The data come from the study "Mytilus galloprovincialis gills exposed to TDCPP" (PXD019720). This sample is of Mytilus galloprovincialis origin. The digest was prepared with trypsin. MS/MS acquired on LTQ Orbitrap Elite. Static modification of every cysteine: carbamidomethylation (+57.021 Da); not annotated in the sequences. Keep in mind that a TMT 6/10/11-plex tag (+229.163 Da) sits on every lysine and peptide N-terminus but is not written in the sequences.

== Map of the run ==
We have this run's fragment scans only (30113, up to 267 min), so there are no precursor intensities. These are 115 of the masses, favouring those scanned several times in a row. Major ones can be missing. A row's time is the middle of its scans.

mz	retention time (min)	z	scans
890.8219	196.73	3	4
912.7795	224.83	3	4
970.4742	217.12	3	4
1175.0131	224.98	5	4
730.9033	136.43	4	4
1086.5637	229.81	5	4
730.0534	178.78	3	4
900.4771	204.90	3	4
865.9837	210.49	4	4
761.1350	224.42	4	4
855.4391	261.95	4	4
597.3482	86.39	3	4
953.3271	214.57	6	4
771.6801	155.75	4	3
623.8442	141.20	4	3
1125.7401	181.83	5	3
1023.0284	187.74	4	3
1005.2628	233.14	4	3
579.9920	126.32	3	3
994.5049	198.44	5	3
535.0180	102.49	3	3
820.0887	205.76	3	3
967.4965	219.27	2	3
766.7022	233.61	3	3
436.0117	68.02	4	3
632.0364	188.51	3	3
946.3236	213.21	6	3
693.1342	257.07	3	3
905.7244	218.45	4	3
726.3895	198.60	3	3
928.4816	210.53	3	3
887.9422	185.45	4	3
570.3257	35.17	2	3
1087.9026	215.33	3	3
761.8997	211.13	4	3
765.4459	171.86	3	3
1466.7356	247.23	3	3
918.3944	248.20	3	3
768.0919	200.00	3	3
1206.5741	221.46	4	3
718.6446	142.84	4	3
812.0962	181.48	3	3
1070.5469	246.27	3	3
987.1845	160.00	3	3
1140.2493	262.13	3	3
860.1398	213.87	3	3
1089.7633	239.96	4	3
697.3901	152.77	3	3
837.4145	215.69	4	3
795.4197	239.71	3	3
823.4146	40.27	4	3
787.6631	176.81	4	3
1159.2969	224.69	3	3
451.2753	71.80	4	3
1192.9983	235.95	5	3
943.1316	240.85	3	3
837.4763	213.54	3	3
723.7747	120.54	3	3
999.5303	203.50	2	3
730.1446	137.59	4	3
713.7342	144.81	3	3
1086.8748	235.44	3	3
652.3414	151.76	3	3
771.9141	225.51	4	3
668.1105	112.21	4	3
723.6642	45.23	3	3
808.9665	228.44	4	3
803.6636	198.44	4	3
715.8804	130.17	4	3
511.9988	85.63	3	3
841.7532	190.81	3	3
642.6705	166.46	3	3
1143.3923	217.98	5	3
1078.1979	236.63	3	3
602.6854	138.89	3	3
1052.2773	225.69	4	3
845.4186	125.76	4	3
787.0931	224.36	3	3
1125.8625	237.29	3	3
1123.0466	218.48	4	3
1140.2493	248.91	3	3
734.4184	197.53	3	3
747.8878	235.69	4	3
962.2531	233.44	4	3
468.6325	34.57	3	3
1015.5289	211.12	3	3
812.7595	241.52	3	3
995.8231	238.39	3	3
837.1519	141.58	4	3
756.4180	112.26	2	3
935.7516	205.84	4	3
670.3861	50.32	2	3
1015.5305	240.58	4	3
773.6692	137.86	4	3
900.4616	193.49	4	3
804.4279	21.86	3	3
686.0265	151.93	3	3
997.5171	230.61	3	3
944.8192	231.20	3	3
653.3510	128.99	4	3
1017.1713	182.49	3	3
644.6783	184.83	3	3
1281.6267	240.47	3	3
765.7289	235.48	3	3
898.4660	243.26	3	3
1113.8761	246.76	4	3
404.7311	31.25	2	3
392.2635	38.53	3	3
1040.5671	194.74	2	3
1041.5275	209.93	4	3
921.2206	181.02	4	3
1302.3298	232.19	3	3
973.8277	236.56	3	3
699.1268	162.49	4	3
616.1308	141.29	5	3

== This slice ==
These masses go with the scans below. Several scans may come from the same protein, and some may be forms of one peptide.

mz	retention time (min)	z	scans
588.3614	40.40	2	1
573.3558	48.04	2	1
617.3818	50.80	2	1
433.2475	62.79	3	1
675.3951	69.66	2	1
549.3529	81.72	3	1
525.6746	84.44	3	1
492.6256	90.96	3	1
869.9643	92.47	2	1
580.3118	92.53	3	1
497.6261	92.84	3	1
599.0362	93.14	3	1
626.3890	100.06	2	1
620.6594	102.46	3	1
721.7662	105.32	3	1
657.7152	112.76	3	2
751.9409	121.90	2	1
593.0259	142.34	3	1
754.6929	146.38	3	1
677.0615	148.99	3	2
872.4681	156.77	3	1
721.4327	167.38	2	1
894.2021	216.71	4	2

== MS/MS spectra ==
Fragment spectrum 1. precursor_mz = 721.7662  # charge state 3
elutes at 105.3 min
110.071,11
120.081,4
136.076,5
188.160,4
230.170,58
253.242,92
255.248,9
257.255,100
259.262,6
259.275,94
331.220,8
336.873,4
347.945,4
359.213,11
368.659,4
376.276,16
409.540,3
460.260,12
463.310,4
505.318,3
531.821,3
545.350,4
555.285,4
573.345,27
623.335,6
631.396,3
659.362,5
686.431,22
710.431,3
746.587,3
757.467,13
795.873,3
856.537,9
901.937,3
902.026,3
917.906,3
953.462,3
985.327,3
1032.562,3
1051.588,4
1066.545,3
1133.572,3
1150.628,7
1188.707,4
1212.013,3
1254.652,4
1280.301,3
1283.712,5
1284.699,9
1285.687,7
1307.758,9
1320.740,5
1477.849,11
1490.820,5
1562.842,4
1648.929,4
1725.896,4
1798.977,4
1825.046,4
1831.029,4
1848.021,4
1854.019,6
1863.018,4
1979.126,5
Assignment: ETIIAVTNTEKEK (99%)
From: Uncharacterized protein (MGAL_10B076897, A0A8B6DI09)
Interpreted peaks: y1 376.276; y2 505.318; y7 1307.758; y9 1477.849; b1 359.213; b2 460.260; b3 573.345; b4 686.431; b5 757.467; b6 856.537; y6-H2O 1188.707; b10-H2O 1283.712; b10-NH3 1284.699; a1 331.220; a3 545.350; cleaved tag 230.170

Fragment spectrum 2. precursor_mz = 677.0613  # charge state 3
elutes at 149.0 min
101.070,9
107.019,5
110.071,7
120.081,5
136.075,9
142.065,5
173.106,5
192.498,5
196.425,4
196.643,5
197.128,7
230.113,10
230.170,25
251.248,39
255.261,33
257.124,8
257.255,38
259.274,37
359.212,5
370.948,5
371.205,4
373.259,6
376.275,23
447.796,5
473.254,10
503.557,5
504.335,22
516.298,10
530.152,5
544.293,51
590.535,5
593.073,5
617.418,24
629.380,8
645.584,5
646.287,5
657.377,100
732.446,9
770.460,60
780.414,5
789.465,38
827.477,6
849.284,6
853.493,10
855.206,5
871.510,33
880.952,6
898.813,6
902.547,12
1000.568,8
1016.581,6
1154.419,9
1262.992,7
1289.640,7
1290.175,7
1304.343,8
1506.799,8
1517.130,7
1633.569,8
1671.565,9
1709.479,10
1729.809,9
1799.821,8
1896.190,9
Assignment: ENALLTQQLGDLQK (99%)
From: Uncharacterized protein (MGAL_10B076897, A0A8B6DI09)
Interpreted peaks: y1 376.275; y2 504.335; y3 617.418; y4 732.446; y5 789.465; y6 902.547; b1 359.212; b2 473.254; b3 544.293; b4 657.377; b5 770.460; b6 871.510; y13-NH3^2+ 827.477; b6-H2O 853.493; a3 516.298; a4 629.380; internal TQ 230.113; internal QQ 257.124; Imm-Q 101.070; cleaved tag 230.170

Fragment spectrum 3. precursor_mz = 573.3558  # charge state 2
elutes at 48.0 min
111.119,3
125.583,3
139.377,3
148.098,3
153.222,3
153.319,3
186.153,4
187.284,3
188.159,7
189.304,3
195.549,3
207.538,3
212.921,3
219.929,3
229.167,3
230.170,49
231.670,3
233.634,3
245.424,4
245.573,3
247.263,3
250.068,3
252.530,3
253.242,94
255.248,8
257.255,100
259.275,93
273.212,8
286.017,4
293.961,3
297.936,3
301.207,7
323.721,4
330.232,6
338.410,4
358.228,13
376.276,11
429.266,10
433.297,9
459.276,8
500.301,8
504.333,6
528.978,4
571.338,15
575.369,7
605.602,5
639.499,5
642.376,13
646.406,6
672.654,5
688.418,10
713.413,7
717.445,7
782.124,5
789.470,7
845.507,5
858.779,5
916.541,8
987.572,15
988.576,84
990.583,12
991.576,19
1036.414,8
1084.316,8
Assignment: AGAAAAAGK (99%)
From: Sperm flagellar protein 2 (MGAL_10B022787, A0A8B6BM01)
Interpreted peaks: y1 376.276; y2 433.297; y3 504.333; y4 575.369; y5 646.406; y6 717.445; y8 845.507; b1 301.207; b2 358.228; b3 429.266; b4 500.301; b5 571.338; b6 642.376; b7 713.413; a1 273.212; a2 330.232; cleaved tag 230.170

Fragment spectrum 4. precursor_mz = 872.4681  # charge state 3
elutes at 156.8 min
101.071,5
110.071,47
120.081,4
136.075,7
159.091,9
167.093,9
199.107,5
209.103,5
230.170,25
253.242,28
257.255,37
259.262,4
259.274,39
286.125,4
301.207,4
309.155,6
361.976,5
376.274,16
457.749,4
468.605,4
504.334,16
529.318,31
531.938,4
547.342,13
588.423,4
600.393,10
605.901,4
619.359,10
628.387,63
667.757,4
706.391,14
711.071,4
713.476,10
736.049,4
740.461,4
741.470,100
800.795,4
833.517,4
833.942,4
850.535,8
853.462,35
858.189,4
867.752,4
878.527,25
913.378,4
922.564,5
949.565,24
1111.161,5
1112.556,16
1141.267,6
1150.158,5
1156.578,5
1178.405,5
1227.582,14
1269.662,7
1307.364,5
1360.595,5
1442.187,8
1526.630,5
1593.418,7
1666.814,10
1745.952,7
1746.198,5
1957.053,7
Assignment: GIEVIHAPTQLDCVFSDQK (99%)
From: Acetyl-CoA hydrolase (MGAL_10B032800, A0A8B6EXG2)
Interpreted peaks: y1 376.274; y2 504.334; y3 619.359; y4 706.391; y5 853.462; y7 1112.556; y8 1227.582; y12 1666.814; b3 529.318; b4 628.387; b5 741.470; b6 878.527; b7 949.565; y18-NH3^2+ 1156.578; a4 600.393; a5 713.476; a6 850.535; internal PT 199.107; internal HA 209.103; Imm-Q 101.071; Imm-H 110.071; Imm-F 120.081; cleaved tag 230.170

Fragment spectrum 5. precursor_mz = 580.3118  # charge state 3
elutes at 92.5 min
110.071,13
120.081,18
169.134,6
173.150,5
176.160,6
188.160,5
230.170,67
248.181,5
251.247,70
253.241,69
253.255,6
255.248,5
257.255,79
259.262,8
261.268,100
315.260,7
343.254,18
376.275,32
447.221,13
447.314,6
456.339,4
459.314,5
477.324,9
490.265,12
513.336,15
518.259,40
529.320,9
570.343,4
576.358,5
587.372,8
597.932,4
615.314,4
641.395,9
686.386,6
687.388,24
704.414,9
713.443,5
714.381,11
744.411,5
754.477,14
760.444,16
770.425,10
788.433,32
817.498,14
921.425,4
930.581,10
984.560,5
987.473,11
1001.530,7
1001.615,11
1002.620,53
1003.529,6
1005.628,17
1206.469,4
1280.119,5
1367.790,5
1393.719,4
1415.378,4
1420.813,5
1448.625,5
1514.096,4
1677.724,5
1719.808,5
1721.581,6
Assignment: GCAPVSEGFQTK (99%)
From: Uncharacterized protein (MGAL_10B057584, A0A8B6E2Y5)
Interpreted peaks: y1 376.275; y2 477.324; b2 447.221; b3 518.259; b4 615.314; b5 714.381; b8 987.473; y2-H2O 459.314; y3-H2O 587.372; a3 490.265; a5 686.386; Imm-F 120.081; cleaved tag 230.170
Likely also present: LADTGTPVLQHK [z=3] - y2 513.336; b3 529.320; y3 641.395; b5 687.388; y4 754.477; b6 788.433; b8 984.560

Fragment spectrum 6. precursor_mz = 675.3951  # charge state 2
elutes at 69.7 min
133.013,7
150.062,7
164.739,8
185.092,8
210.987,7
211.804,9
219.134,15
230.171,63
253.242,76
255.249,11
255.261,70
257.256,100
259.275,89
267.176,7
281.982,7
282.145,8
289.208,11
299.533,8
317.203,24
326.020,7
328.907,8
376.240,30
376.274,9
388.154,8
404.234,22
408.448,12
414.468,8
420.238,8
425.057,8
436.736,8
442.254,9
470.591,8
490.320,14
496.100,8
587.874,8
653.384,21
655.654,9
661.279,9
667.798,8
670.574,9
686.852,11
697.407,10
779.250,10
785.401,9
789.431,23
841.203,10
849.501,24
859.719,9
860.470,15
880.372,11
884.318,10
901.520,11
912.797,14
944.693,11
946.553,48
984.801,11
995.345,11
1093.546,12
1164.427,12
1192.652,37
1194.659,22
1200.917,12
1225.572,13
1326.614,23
Assignment: SSPPVYNK (99%)
From: Uncharacterized protein (MGAL_10B044159, A0A8B6HC10)
Interpreted peaks: y1 376.274; y2 490.320; y3 653.384; y5 849.501; y6 946.553; b1 317.203; b2 404.234; b5 697.407; b6 860.470; a1 289.208; a2 376.240; cleaved tag 230.171

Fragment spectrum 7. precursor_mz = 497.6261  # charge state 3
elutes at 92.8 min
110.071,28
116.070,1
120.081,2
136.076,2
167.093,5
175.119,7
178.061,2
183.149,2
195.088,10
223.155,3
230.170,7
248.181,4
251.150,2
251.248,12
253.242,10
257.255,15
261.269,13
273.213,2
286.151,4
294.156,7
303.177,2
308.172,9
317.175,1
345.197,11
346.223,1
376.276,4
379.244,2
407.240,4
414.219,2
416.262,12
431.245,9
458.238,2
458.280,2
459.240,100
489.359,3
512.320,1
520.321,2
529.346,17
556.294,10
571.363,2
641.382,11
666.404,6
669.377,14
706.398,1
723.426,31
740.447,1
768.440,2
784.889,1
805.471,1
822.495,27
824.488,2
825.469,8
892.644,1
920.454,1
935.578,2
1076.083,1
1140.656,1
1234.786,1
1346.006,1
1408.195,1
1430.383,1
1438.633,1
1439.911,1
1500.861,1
Assignment: DNPIVGHIIQR (99%)
From: Sperm flagellar protein 2 (MGAL_10B022787, A0A8B6BM01)
Interpreted peaks: y1 175.119; y2 303.177; y3 416.262; y4 529.346; y5 666.404; y6 723.426; y7 822.495; y8 935.578; b1 345.197; b2 459.240; b3 556.294; b4 669.377; b5 768.440; b6 825.469; y2-NH3 286.151; y4-NH3 512.320; y6-NH3 706.398; y7-NH3 805.471; a2 431.245; a4 641.382; a5 740.447; internal GH-CO 167.093; internal GH 195.088; internal HI-CO 223.155; internal HI 251.150; internal VGH 294.156; internal GHI 308.172; internal IVGH 407.240; Imm-H 110.071; cleaved tag 230.170

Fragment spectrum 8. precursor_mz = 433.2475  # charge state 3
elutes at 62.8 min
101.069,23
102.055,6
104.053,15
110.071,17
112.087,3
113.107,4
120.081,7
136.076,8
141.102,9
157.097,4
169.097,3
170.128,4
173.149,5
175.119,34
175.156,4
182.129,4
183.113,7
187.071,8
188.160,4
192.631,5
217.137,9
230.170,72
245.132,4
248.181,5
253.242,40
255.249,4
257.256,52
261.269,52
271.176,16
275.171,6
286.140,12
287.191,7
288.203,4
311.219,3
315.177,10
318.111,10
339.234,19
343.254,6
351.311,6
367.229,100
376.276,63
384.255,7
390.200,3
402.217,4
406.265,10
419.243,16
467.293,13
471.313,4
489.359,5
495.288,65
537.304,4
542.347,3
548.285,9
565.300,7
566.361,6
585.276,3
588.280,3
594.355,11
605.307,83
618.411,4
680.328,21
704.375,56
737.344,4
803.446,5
Assignment: HQVVGEMLR (99%)
From: Heparan sulfate proteoglycan 2 (Perlecan) (MGAL_10B011369, A0A8B6D4G6)
Interpreted peaks: y1 175.119; y2 288.203; y3 419.243; y4 548.285; y5 605.307; y6 704.375; y7 803.446; b1 367.229; b2 495.288; b3 594.355; y2-NH3 271.176; y3-NH3 402.217; y5-NH3 588.280; a1 339.234; a2 467.293; a3 566.361; internal VG 157.097; internal GE 187.071; internal ML-CO 217.137; internal ML 245.132; internal VGE 286.140; internal GEM 318.111; Imm-Q 101.069; Imm-E 102.055; Imm-M 104.053; Imm-H 110.071; Imm-R-NH3 112.087; cleaved tag 230.170

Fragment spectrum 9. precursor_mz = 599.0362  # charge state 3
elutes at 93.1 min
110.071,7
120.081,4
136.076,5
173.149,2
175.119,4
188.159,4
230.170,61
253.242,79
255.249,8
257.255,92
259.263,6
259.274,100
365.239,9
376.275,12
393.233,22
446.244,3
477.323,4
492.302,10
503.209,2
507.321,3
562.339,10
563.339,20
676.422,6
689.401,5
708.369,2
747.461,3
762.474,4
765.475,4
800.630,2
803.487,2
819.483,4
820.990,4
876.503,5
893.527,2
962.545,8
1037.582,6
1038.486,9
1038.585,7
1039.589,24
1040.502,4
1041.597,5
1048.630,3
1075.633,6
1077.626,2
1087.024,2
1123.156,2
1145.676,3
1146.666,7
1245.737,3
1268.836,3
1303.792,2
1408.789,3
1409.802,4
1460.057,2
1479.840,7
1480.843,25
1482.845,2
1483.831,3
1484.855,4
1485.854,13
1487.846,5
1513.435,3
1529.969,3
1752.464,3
Assignment: YVAIAEKGEK (99%)
From: EML-like second beta-propeller domain-containing protein (MGAL_10B092170B, A0A8B6GWZ7)
Interpreted peaks: y1 376.275; y3 562.339; y8 1303.792; b1 393.233; b2 492.302; b3 563.339; b4 676.422; b5 747.461; b6 876.503; a1 365.239; Imm-Y 136.076; cleaved tag 230.170

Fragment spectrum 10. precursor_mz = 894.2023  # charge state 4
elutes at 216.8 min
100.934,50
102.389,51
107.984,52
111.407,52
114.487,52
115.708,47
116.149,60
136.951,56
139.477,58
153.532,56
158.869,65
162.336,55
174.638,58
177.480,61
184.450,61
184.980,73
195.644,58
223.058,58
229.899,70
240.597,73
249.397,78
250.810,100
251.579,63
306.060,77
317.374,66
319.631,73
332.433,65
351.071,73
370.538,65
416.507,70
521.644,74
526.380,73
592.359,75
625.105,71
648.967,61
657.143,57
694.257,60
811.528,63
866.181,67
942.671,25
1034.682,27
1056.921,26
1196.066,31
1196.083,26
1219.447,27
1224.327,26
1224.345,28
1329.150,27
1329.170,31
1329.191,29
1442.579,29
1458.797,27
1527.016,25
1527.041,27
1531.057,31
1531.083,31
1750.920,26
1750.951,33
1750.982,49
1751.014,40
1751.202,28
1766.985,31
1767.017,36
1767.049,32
Assignment: no peptide assigned

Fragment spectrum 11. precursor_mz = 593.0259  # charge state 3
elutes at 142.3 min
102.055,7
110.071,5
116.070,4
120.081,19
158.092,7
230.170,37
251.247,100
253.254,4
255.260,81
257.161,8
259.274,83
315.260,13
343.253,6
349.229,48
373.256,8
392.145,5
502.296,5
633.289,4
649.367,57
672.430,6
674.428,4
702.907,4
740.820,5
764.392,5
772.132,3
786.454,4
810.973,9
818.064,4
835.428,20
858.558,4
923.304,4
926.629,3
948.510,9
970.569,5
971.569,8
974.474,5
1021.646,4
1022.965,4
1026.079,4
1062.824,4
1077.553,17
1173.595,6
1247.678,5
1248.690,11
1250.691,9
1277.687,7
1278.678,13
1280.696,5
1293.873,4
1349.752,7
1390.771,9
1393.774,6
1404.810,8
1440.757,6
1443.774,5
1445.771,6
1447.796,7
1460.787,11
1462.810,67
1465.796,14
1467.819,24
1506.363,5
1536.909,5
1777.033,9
Assignment: IKELADFEVVR (99%)
From: EML-like second beta-propeller domain-containing protein (MGAL_10B092170B, A0A8B6GWZ7)
Interpreted peaks: y3 373.256; y4 502.296; y5 649.367; y6 764.392; y7 835.428; y8 948.510; y9 1077.553; b1 343.253; b8 1404.810; b8^2+ 702.907; y1-NH3 158.092; y2-NH3 257.161; a1 315.260; internal DFE 392.145; Imm-E 102.055; Imm-F 120.081; cleaved tag 230.170

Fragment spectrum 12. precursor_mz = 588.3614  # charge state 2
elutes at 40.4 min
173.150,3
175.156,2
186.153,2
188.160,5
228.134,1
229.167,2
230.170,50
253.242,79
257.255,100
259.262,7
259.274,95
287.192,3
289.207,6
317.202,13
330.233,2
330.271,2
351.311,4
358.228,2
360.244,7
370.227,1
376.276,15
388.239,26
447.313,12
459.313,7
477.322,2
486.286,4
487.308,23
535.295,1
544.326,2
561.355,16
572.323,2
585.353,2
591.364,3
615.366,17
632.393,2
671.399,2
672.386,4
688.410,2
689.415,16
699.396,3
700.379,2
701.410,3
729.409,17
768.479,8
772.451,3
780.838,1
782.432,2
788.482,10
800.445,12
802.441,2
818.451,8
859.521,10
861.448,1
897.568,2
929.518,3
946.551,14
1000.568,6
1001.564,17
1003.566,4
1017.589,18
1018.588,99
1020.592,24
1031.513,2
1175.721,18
Assignment: SAVQNAK (95%)
From: Acetyl-CoA hydrolase (MGAL_10B032800, A0A8B6EXG2)
Interpreted peaks: y1 376.276; y2 447.313; y3 561.355; y4 689.415; y5 788.482; y6 859.521; b1 317.202; b2 388.239; b3 487.308; b4 615.366; b5 729.409; b6 800.445; y3-NH3 544.326; y4-H2O 671.399; y4-NH3 672.386; b2-H2O 370.227; b6-H2O 782.432; a1 289.207; a2 360.244; a3 459.313; a5 701.410; a6 772.451; precursor 1175.721; cleaved tag 230.170

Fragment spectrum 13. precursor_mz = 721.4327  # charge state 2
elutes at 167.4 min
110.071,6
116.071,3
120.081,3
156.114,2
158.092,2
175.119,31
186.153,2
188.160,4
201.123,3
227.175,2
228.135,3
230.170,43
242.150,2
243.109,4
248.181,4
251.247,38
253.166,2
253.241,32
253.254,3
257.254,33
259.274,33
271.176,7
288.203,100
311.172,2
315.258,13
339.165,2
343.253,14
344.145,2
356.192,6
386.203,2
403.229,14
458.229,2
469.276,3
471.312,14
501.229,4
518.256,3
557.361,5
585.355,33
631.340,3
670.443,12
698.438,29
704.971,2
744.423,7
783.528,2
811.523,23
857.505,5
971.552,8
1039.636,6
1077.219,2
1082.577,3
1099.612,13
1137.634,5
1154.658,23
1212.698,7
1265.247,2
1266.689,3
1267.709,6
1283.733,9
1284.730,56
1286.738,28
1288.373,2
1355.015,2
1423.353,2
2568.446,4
Assignment: LQNLLIDDIR (99%)
From: EML-like second beta-propeller domain-containing protein (MGAL_10B092170B, A0A8B6GWZ7)
Interpreted peaks: y1 175.119; y2 288.203; y3 403.229; y4 518.256; y5 631.340; y6 744.423; y7 857.505; y8 971.552; y9 1099.612; b1 343.253; b2 471.312; b3 585.355; b4 698.438; b5 811.523; b7 1039.636; b8 1154.658; y1-NH3 158.092; y2-NH3 271.176; y3-NH3 386.203; y4-NH3 501.229; y9-NH3 1082.577; b8-NH3 1137.634; a1 315.258; a3 557.361; a4 670.443; a5 783.528; internal LL 227.175; internal NL 228.135; internal QN 243.109; internal IDD 344.145; internal QNL 356.192; internal QNLL 469.276; cleaved tag 230.170

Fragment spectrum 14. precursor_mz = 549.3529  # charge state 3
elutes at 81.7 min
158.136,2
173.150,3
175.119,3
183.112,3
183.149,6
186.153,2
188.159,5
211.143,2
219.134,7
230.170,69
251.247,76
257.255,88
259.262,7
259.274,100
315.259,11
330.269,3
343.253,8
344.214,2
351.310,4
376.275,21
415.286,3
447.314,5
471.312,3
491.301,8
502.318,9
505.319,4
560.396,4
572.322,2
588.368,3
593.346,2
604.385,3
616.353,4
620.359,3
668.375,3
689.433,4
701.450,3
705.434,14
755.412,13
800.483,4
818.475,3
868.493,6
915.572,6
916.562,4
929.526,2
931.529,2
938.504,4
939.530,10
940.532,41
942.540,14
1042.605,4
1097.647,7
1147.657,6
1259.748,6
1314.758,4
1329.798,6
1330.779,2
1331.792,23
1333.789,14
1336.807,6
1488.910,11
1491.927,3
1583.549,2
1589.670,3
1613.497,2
Assignment: IQKEEIAK (90%)
From: Alpha/beta hydrolase fold-3 domain-containing protein (MGAL_10B028443, A0A8B6FEK5)
Interpreted peaks: y1 376.275; y2 447.314; y3 560.396; y4 689.433; y5 818.475; y6^2+ 588.368; b1 343.253; b2 471.312; y5-H2O 800.483; a1 315.259; cleaved tag 230.170

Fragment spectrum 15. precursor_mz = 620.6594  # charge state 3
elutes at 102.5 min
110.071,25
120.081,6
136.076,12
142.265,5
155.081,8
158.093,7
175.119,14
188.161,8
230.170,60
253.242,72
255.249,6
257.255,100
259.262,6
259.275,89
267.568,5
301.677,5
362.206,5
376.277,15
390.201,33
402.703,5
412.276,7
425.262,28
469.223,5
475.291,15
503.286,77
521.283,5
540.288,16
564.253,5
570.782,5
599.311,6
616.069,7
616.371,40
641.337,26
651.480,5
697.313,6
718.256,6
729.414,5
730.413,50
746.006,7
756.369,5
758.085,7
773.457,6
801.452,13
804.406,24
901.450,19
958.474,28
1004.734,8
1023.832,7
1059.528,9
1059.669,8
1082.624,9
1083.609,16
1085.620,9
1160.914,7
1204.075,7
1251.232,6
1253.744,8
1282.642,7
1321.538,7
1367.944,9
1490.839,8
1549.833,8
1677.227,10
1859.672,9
Assignment: CIINATGPYTDHIR (99%)
From: Glycerol-3-phosphate dehydrogenase (MGAL_10B063927, A0A8B6FJG6)
Interpreted peaks: y1 175.119; y3 425.262; y4 540.288; y5 641.337; y6 804.406; y6^2+ 402.703; y7 901.450; y8 958.474; y9 1059.528; b1 390.201; b2 503.286; b3 616.371; b4 730.413; b5 801.452; y1-NH3 158.093; a1 362.206; a2 475.291; a5 773.457; internal GP 155.081; Imm-H 110.071; Imm-Y 136.076; cleaved tag 230.170

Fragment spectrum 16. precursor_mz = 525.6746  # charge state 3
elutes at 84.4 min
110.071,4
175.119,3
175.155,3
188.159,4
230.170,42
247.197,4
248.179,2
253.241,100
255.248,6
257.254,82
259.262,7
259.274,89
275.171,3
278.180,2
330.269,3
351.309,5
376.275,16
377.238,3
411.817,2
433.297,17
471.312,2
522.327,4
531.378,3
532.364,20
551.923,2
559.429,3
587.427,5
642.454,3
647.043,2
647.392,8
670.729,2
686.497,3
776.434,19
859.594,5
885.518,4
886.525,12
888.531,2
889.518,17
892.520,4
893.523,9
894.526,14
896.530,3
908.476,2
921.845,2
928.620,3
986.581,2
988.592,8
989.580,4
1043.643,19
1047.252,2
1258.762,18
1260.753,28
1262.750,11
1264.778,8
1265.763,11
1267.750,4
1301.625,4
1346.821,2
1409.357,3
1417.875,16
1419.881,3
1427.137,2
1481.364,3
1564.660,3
Assignment: KVIEDVGK (99%)
From: L-xylulose reductase (MGAL_10B008773, A0A8B6BZB0)
Interpreted peaks: y1 376.275; y2 433.297; y3 532.364; y4 647.392; y5 776.434; y6 889.518; y7 988.592; b1 587.427; b2 686.497; b4 928.620; b5 1043.643; b5^2+ 522.327; a1 559.429; cleaved tag 230.170

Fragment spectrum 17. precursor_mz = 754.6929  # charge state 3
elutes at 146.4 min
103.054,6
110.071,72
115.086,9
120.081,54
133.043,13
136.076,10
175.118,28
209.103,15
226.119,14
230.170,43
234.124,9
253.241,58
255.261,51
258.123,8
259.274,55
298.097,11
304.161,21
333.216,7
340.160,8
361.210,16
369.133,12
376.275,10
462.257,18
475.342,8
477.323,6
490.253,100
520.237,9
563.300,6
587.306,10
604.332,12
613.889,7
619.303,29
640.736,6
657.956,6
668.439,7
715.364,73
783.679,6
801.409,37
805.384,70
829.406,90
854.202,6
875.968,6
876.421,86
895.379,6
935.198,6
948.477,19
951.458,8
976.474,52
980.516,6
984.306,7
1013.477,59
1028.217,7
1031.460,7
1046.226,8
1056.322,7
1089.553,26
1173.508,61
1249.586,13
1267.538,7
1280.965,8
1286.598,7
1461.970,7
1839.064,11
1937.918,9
Assignment: MEPQNFLCHAWVSEER (99%)
From: EML-like second beta-propeller domain-containing protein (MGAL_10B092170B, A0A8B6GWZ7)
Interpreted peaks: y1 175.118; y2 304.161; y4 520.237; y5 619.303; y6 805.384; y7 876.421; y8 1013.477; y9 1173.508; y10 1286.598; b1 361.210; b2 490.253; b3 587.306; b4 715.364; b5 829.406; b6 976.474; b7 1089.553; b8 1249.586; a1 333.216; a2 462.257; a5 801.409; a6 948.477; internal HA 209.103; internal PQ 226.119; internal AW 258.123; internal CH 298.097; internal PQN 340.160; internal CHA 369.133; Imm-H 110.071; Imm-F 120.081; Imm-C(cam) 133.043; cleaved tag 230.170

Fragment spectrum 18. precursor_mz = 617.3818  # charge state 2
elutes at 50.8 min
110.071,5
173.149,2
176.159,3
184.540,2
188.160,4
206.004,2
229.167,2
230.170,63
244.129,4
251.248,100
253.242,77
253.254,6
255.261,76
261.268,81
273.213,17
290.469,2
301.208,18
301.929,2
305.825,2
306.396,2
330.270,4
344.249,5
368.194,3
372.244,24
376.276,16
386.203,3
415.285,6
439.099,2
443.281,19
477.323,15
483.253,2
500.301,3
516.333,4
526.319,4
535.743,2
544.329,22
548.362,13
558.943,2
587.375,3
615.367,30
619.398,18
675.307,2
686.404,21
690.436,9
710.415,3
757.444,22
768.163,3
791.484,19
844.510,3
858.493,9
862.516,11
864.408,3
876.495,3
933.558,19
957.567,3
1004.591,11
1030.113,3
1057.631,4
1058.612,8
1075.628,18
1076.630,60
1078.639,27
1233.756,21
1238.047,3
Assignment: AAATAAATK (99%)
From: Sperm flagellar protein 2 (MGAL_10B022787, A0A8B6BM01)
Interpreted peaks: y1 376.276; y2 477.323; y3 548.362; y4 619.398; y5 690.436; y6 791.484; y7 862.516; y8 933.558; b1 301.208; b2 372.244; b3 443.281; b4 544.329; b5 615.367; b6 686.404; b7 757.444; b8 858.493; y7-H2O 844.510; b4-H2O 526.319; a1 273.213; a2 344.249; a3 415.285; a4 516.333; a5 587.375; precursor 1233.756; internal AAT 244.129; cleaved tag 230.170

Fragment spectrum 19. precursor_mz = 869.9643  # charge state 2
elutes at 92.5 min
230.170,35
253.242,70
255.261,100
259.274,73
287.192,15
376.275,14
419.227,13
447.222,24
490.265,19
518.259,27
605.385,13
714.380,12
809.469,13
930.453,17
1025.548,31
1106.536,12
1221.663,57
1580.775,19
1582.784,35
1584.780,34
Same neutral mass as scan 5, at another charge and at about the same time. Shared peaks include that scan's b2, b3, b5 and y1.
Assignment: GCAPVSEGFQTK (99%)
From: Uncharacterized protein (MGAL_10B057584, A0A8B6E2Y5)
Interpreted peaks: y1 376.275; y3 605.385; y5 809.469; y7 1025.548; y9 1221.663; b1 287.192; b2 447.222; b3 518.259; b5 714.380; b7 930.453; a2 419.227; a3 490.265; cleaved tag 230.170

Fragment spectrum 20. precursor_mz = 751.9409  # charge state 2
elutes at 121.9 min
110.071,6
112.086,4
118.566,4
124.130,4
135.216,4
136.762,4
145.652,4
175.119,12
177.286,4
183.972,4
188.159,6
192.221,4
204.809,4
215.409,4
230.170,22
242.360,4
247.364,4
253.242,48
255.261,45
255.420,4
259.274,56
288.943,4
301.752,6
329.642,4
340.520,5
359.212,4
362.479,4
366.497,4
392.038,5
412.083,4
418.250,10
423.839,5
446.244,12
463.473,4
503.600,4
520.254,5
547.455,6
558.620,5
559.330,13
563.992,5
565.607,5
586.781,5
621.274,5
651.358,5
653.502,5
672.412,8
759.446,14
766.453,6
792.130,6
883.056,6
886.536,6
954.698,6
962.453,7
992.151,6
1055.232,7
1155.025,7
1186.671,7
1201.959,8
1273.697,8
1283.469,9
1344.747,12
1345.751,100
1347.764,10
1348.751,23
Assignment: SELLSVQTQLR (70%)
From: Uncharacterized protein (MGAL_10B076897, A0A8B6DI09), if the peptide is right
Interpreted peaks: y1 175.119; y10 1186.671; b2 446.244; b3 559.330; b4 672.412; b5 759.446; a2 418.250; Imm-R-NH3 112.086; cleaved tag 230.170

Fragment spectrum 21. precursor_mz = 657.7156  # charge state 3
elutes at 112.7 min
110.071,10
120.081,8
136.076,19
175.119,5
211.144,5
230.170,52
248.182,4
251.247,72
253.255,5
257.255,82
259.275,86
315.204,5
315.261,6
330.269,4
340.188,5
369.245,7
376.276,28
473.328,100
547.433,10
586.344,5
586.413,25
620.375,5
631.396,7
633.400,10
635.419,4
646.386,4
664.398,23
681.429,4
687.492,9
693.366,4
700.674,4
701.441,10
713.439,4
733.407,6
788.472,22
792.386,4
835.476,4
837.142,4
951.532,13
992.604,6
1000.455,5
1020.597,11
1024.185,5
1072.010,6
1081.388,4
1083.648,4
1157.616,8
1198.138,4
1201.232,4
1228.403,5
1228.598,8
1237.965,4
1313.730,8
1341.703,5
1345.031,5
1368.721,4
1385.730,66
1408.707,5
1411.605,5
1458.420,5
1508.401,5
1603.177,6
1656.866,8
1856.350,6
Assignment: RPPTPLEYSDLPK (99%)
From: SUMO-activating enzyme subunit (MGAL_10B038959, A0A8B6ET84)
Interpreted peaks: y1 376.276; y2 473.328; y3 586.413; y4 701.441; y5 788.472; y6 951.532; b4 681.429; b7 1020.597; b10 1385.730; b10^2+ 693.366; b4-NH3 664.398; a7 992.604; internal PLE 340.188; Imm-Y 136.076; cleaved tag 230.170

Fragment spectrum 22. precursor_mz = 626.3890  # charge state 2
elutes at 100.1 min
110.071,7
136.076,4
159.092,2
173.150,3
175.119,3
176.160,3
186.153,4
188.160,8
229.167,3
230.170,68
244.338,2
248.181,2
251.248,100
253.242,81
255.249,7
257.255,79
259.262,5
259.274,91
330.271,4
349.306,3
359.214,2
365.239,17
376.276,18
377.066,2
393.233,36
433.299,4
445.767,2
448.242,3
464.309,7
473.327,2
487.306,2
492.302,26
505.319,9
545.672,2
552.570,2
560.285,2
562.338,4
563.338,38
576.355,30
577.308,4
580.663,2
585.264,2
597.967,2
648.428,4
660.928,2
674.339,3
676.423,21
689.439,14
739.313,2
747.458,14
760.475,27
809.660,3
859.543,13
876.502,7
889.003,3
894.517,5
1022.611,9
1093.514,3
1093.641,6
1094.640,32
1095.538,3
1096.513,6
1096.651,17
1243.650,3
Compared with scan 9, the neutral mass is about 543.32 Da lighter. Recurring here: scan 9's b1, b2, b3, b4, b5, b6 and y1. Shifted by that mass: scan 9's y8 to 760.475 (y5 here).
Assignment: YVAIAEK (98%)
From: EML-like second beta-propeller domain-containing protein (MGAL_10B092170B, A0A8B6GWZ7)
Interpreted peaks: y1 376.276; y2 505.319; y3 576.355; y4 689.439; y5 760.475; y6 859.543; b1 393.233; b2 492.302; b3 563.338; b4 676.423; b5 747.458; b6 876.502; y2-H2O 487.306; a1 365.239; a2 464.309; a4 648.428; Imm-Y 136.076; cleaved tag 230.170

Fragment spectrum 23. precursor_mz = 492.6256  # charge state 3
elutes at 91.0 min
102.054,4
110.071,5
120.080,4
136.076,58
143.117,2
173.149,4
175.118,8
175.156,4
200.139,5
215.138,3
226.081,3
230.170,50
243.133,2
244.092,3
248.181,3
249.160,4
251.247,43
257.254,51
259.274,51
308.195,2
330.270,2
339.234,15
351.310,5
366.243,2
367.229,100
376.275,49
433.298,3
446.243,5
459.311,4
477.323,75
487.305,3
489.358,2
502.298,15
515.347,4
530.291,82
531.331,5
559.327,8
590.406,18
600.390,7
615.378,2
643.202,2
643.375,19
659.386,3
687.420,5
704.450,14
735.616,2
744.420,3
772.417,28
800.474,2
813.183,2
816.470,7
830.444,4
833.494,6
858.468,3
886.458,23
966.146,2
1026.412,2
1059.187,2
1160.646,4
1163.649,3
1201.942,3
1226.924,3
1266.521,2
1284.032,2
Assignment: HYLENLTK (99%)
From: Uncharacterized protein (MGAL_10B076897, A0A8B6DI09)
Interpreted peaks: y1 376.275; y2 477.323; y3 590.406; y4 704.450; y5 833.494; b1 367.229; b2 530.291; b3 643.375; b4 772.417; b5 886.458; y2-H2O 459.311; y4-NH3 687.420; y5-NH3 816.470; a1 339.234; a2 502.298; a3 615.378; a4 744.420; a5 858.468; internal LT 215.138; internal EN-H2O 226.081; internal LE 243.133; internal EN 244.092; Imm-E 102.054; Imm-H 110.071; Imm-Y 136.076; cleaved tag 230.170

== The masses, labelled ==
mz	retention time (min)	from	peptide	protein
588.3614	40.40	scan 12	SAVQNAK	Acetyl-CoA hydrolase (A0A8B6EXG2)
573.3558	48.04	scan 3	AGAAAAAGK	Sperm flagellar protein 2 (A0A8B6BM01)
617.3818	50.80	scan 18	AAATAAATK	Sperm flagellar protein 2 (A0A8B6BM01)
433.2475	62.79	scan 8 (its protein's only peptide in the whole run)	HQVVGEMLR	Heparan sulfate proteoglycan 2 (Perlecan) (A0A8B6D4G6) (rests on one peptide)
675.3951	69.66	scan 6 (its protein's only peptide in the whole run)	SSPPVYNK	Uncharacterized protein (A0A8B6HC10) (rests on one peptide)
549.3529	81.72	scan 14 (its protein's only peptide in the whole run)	IQKEEIAK	Alpha/beta hydrolase fold-3 domain-containing protein (A0A8B6FEK5) (rests on one peptide)
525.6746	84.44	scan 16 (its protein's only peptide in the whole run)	KVIEDVGK	L-xylulose reductase (A0A8B6BZB0) (rests on one peptide)
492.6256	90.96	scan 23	HYLENLTK	Uncharacterized protein (A0A8B6DI09)
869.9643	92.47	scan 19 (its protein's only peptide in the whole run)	GCAPVSEGFQTK	Uncharacterized protein (A0A8B6E2Y5) (rests on one peptide)
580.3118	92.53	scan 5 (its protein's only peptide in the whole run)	GCAPVSEGFQTK	Uncharacterized protein (A0A8B6E2Y5) (rests on one peptide)
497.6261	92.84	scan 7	DNPIVGHIIQR	Sperm flagellar protein 2 (A0A8B6BM01)
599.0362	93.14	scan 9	YVAIAEKGEK	EML-like second beta-propeller domain-containing protein (A0A8B6GWZ7)
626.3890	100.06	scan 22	YVAIAEK	EML-like second beta-propeller domain-containing protein (A0A8B6GWZ7)
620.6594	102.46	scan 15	CIINATGPYTDHIR	Glycerol-3-phosphate dehydrogenase (A0A8B6FJG6)
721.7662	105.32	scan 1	ETIIAVTNTEKEK	Uncharacterized protein (A0A8B6DI09)
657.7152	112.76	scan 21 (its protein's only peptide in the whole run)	RPPTPLEYSDLPK	SUMO-activating enzyme subunit (A0A8B6ET84) (rests on one peptide)
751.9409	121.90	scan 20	SELLSVQTQLR (uncertain)	Uncharacterized protein (A0A8B6DI09), if the peptide is right
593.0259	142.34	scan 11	IKELADFEVVR	EML-like second beta-propeller domain-containing protein (A0A8B6GWZ7)
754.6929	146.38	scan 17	MEPQNFLCHAWVSEER	EML-like second beta-propeller domain-containing protein (A0A8B6GWZ7)
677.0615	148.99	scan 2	ENALLTQQLGDLQK	Uncharacterized protein (A0A8B6DI09)
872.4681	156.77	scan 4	GIEVIHAPTQLDCVFSDQK	Acetyl-CoA hydrolase (A0A8B6EXG2)
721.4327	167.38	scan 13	LQNLLIDDIR	EML-like second beta-propeller domain-containing protein (A0A8B6GWZ7)
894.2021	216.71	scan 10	unknown	-

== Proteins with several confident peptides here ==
- Scans 1, 2 and 23: 3 peptides of Uncharacterized protein (MGAL_10B076897, A0A8B6DI09). These scans cover residues 182-194, 360-373 and 426-433 of its 556 residues. Scan 20 may belong here too.
- Scans 3, 7 and 18: 3 peptides of Sperm flagellar protein 2 (MGAL_10B022787, A0A8B6BM01). These scans cover residues 529-539, 1313-1321 and 1390-1398 of its 1887 residues.
- Scans 4 and 12: 2 peptides of Acetyl-CoA hydrolase (MGAL_10B032800, A0A8B6EXG2). These scans cover residues 850-868 and 942-948 of its 1239 residues.
- Scans 9, 11, 13, 17 and 22: 5 peptides of EML-like second beta-propeller domain-containing protein (MGAL_10B092170B, A0A8B6GWZ7). These scans cover residues 129-138, 253-268, 486-495 and 609-619 of its 1274 residues.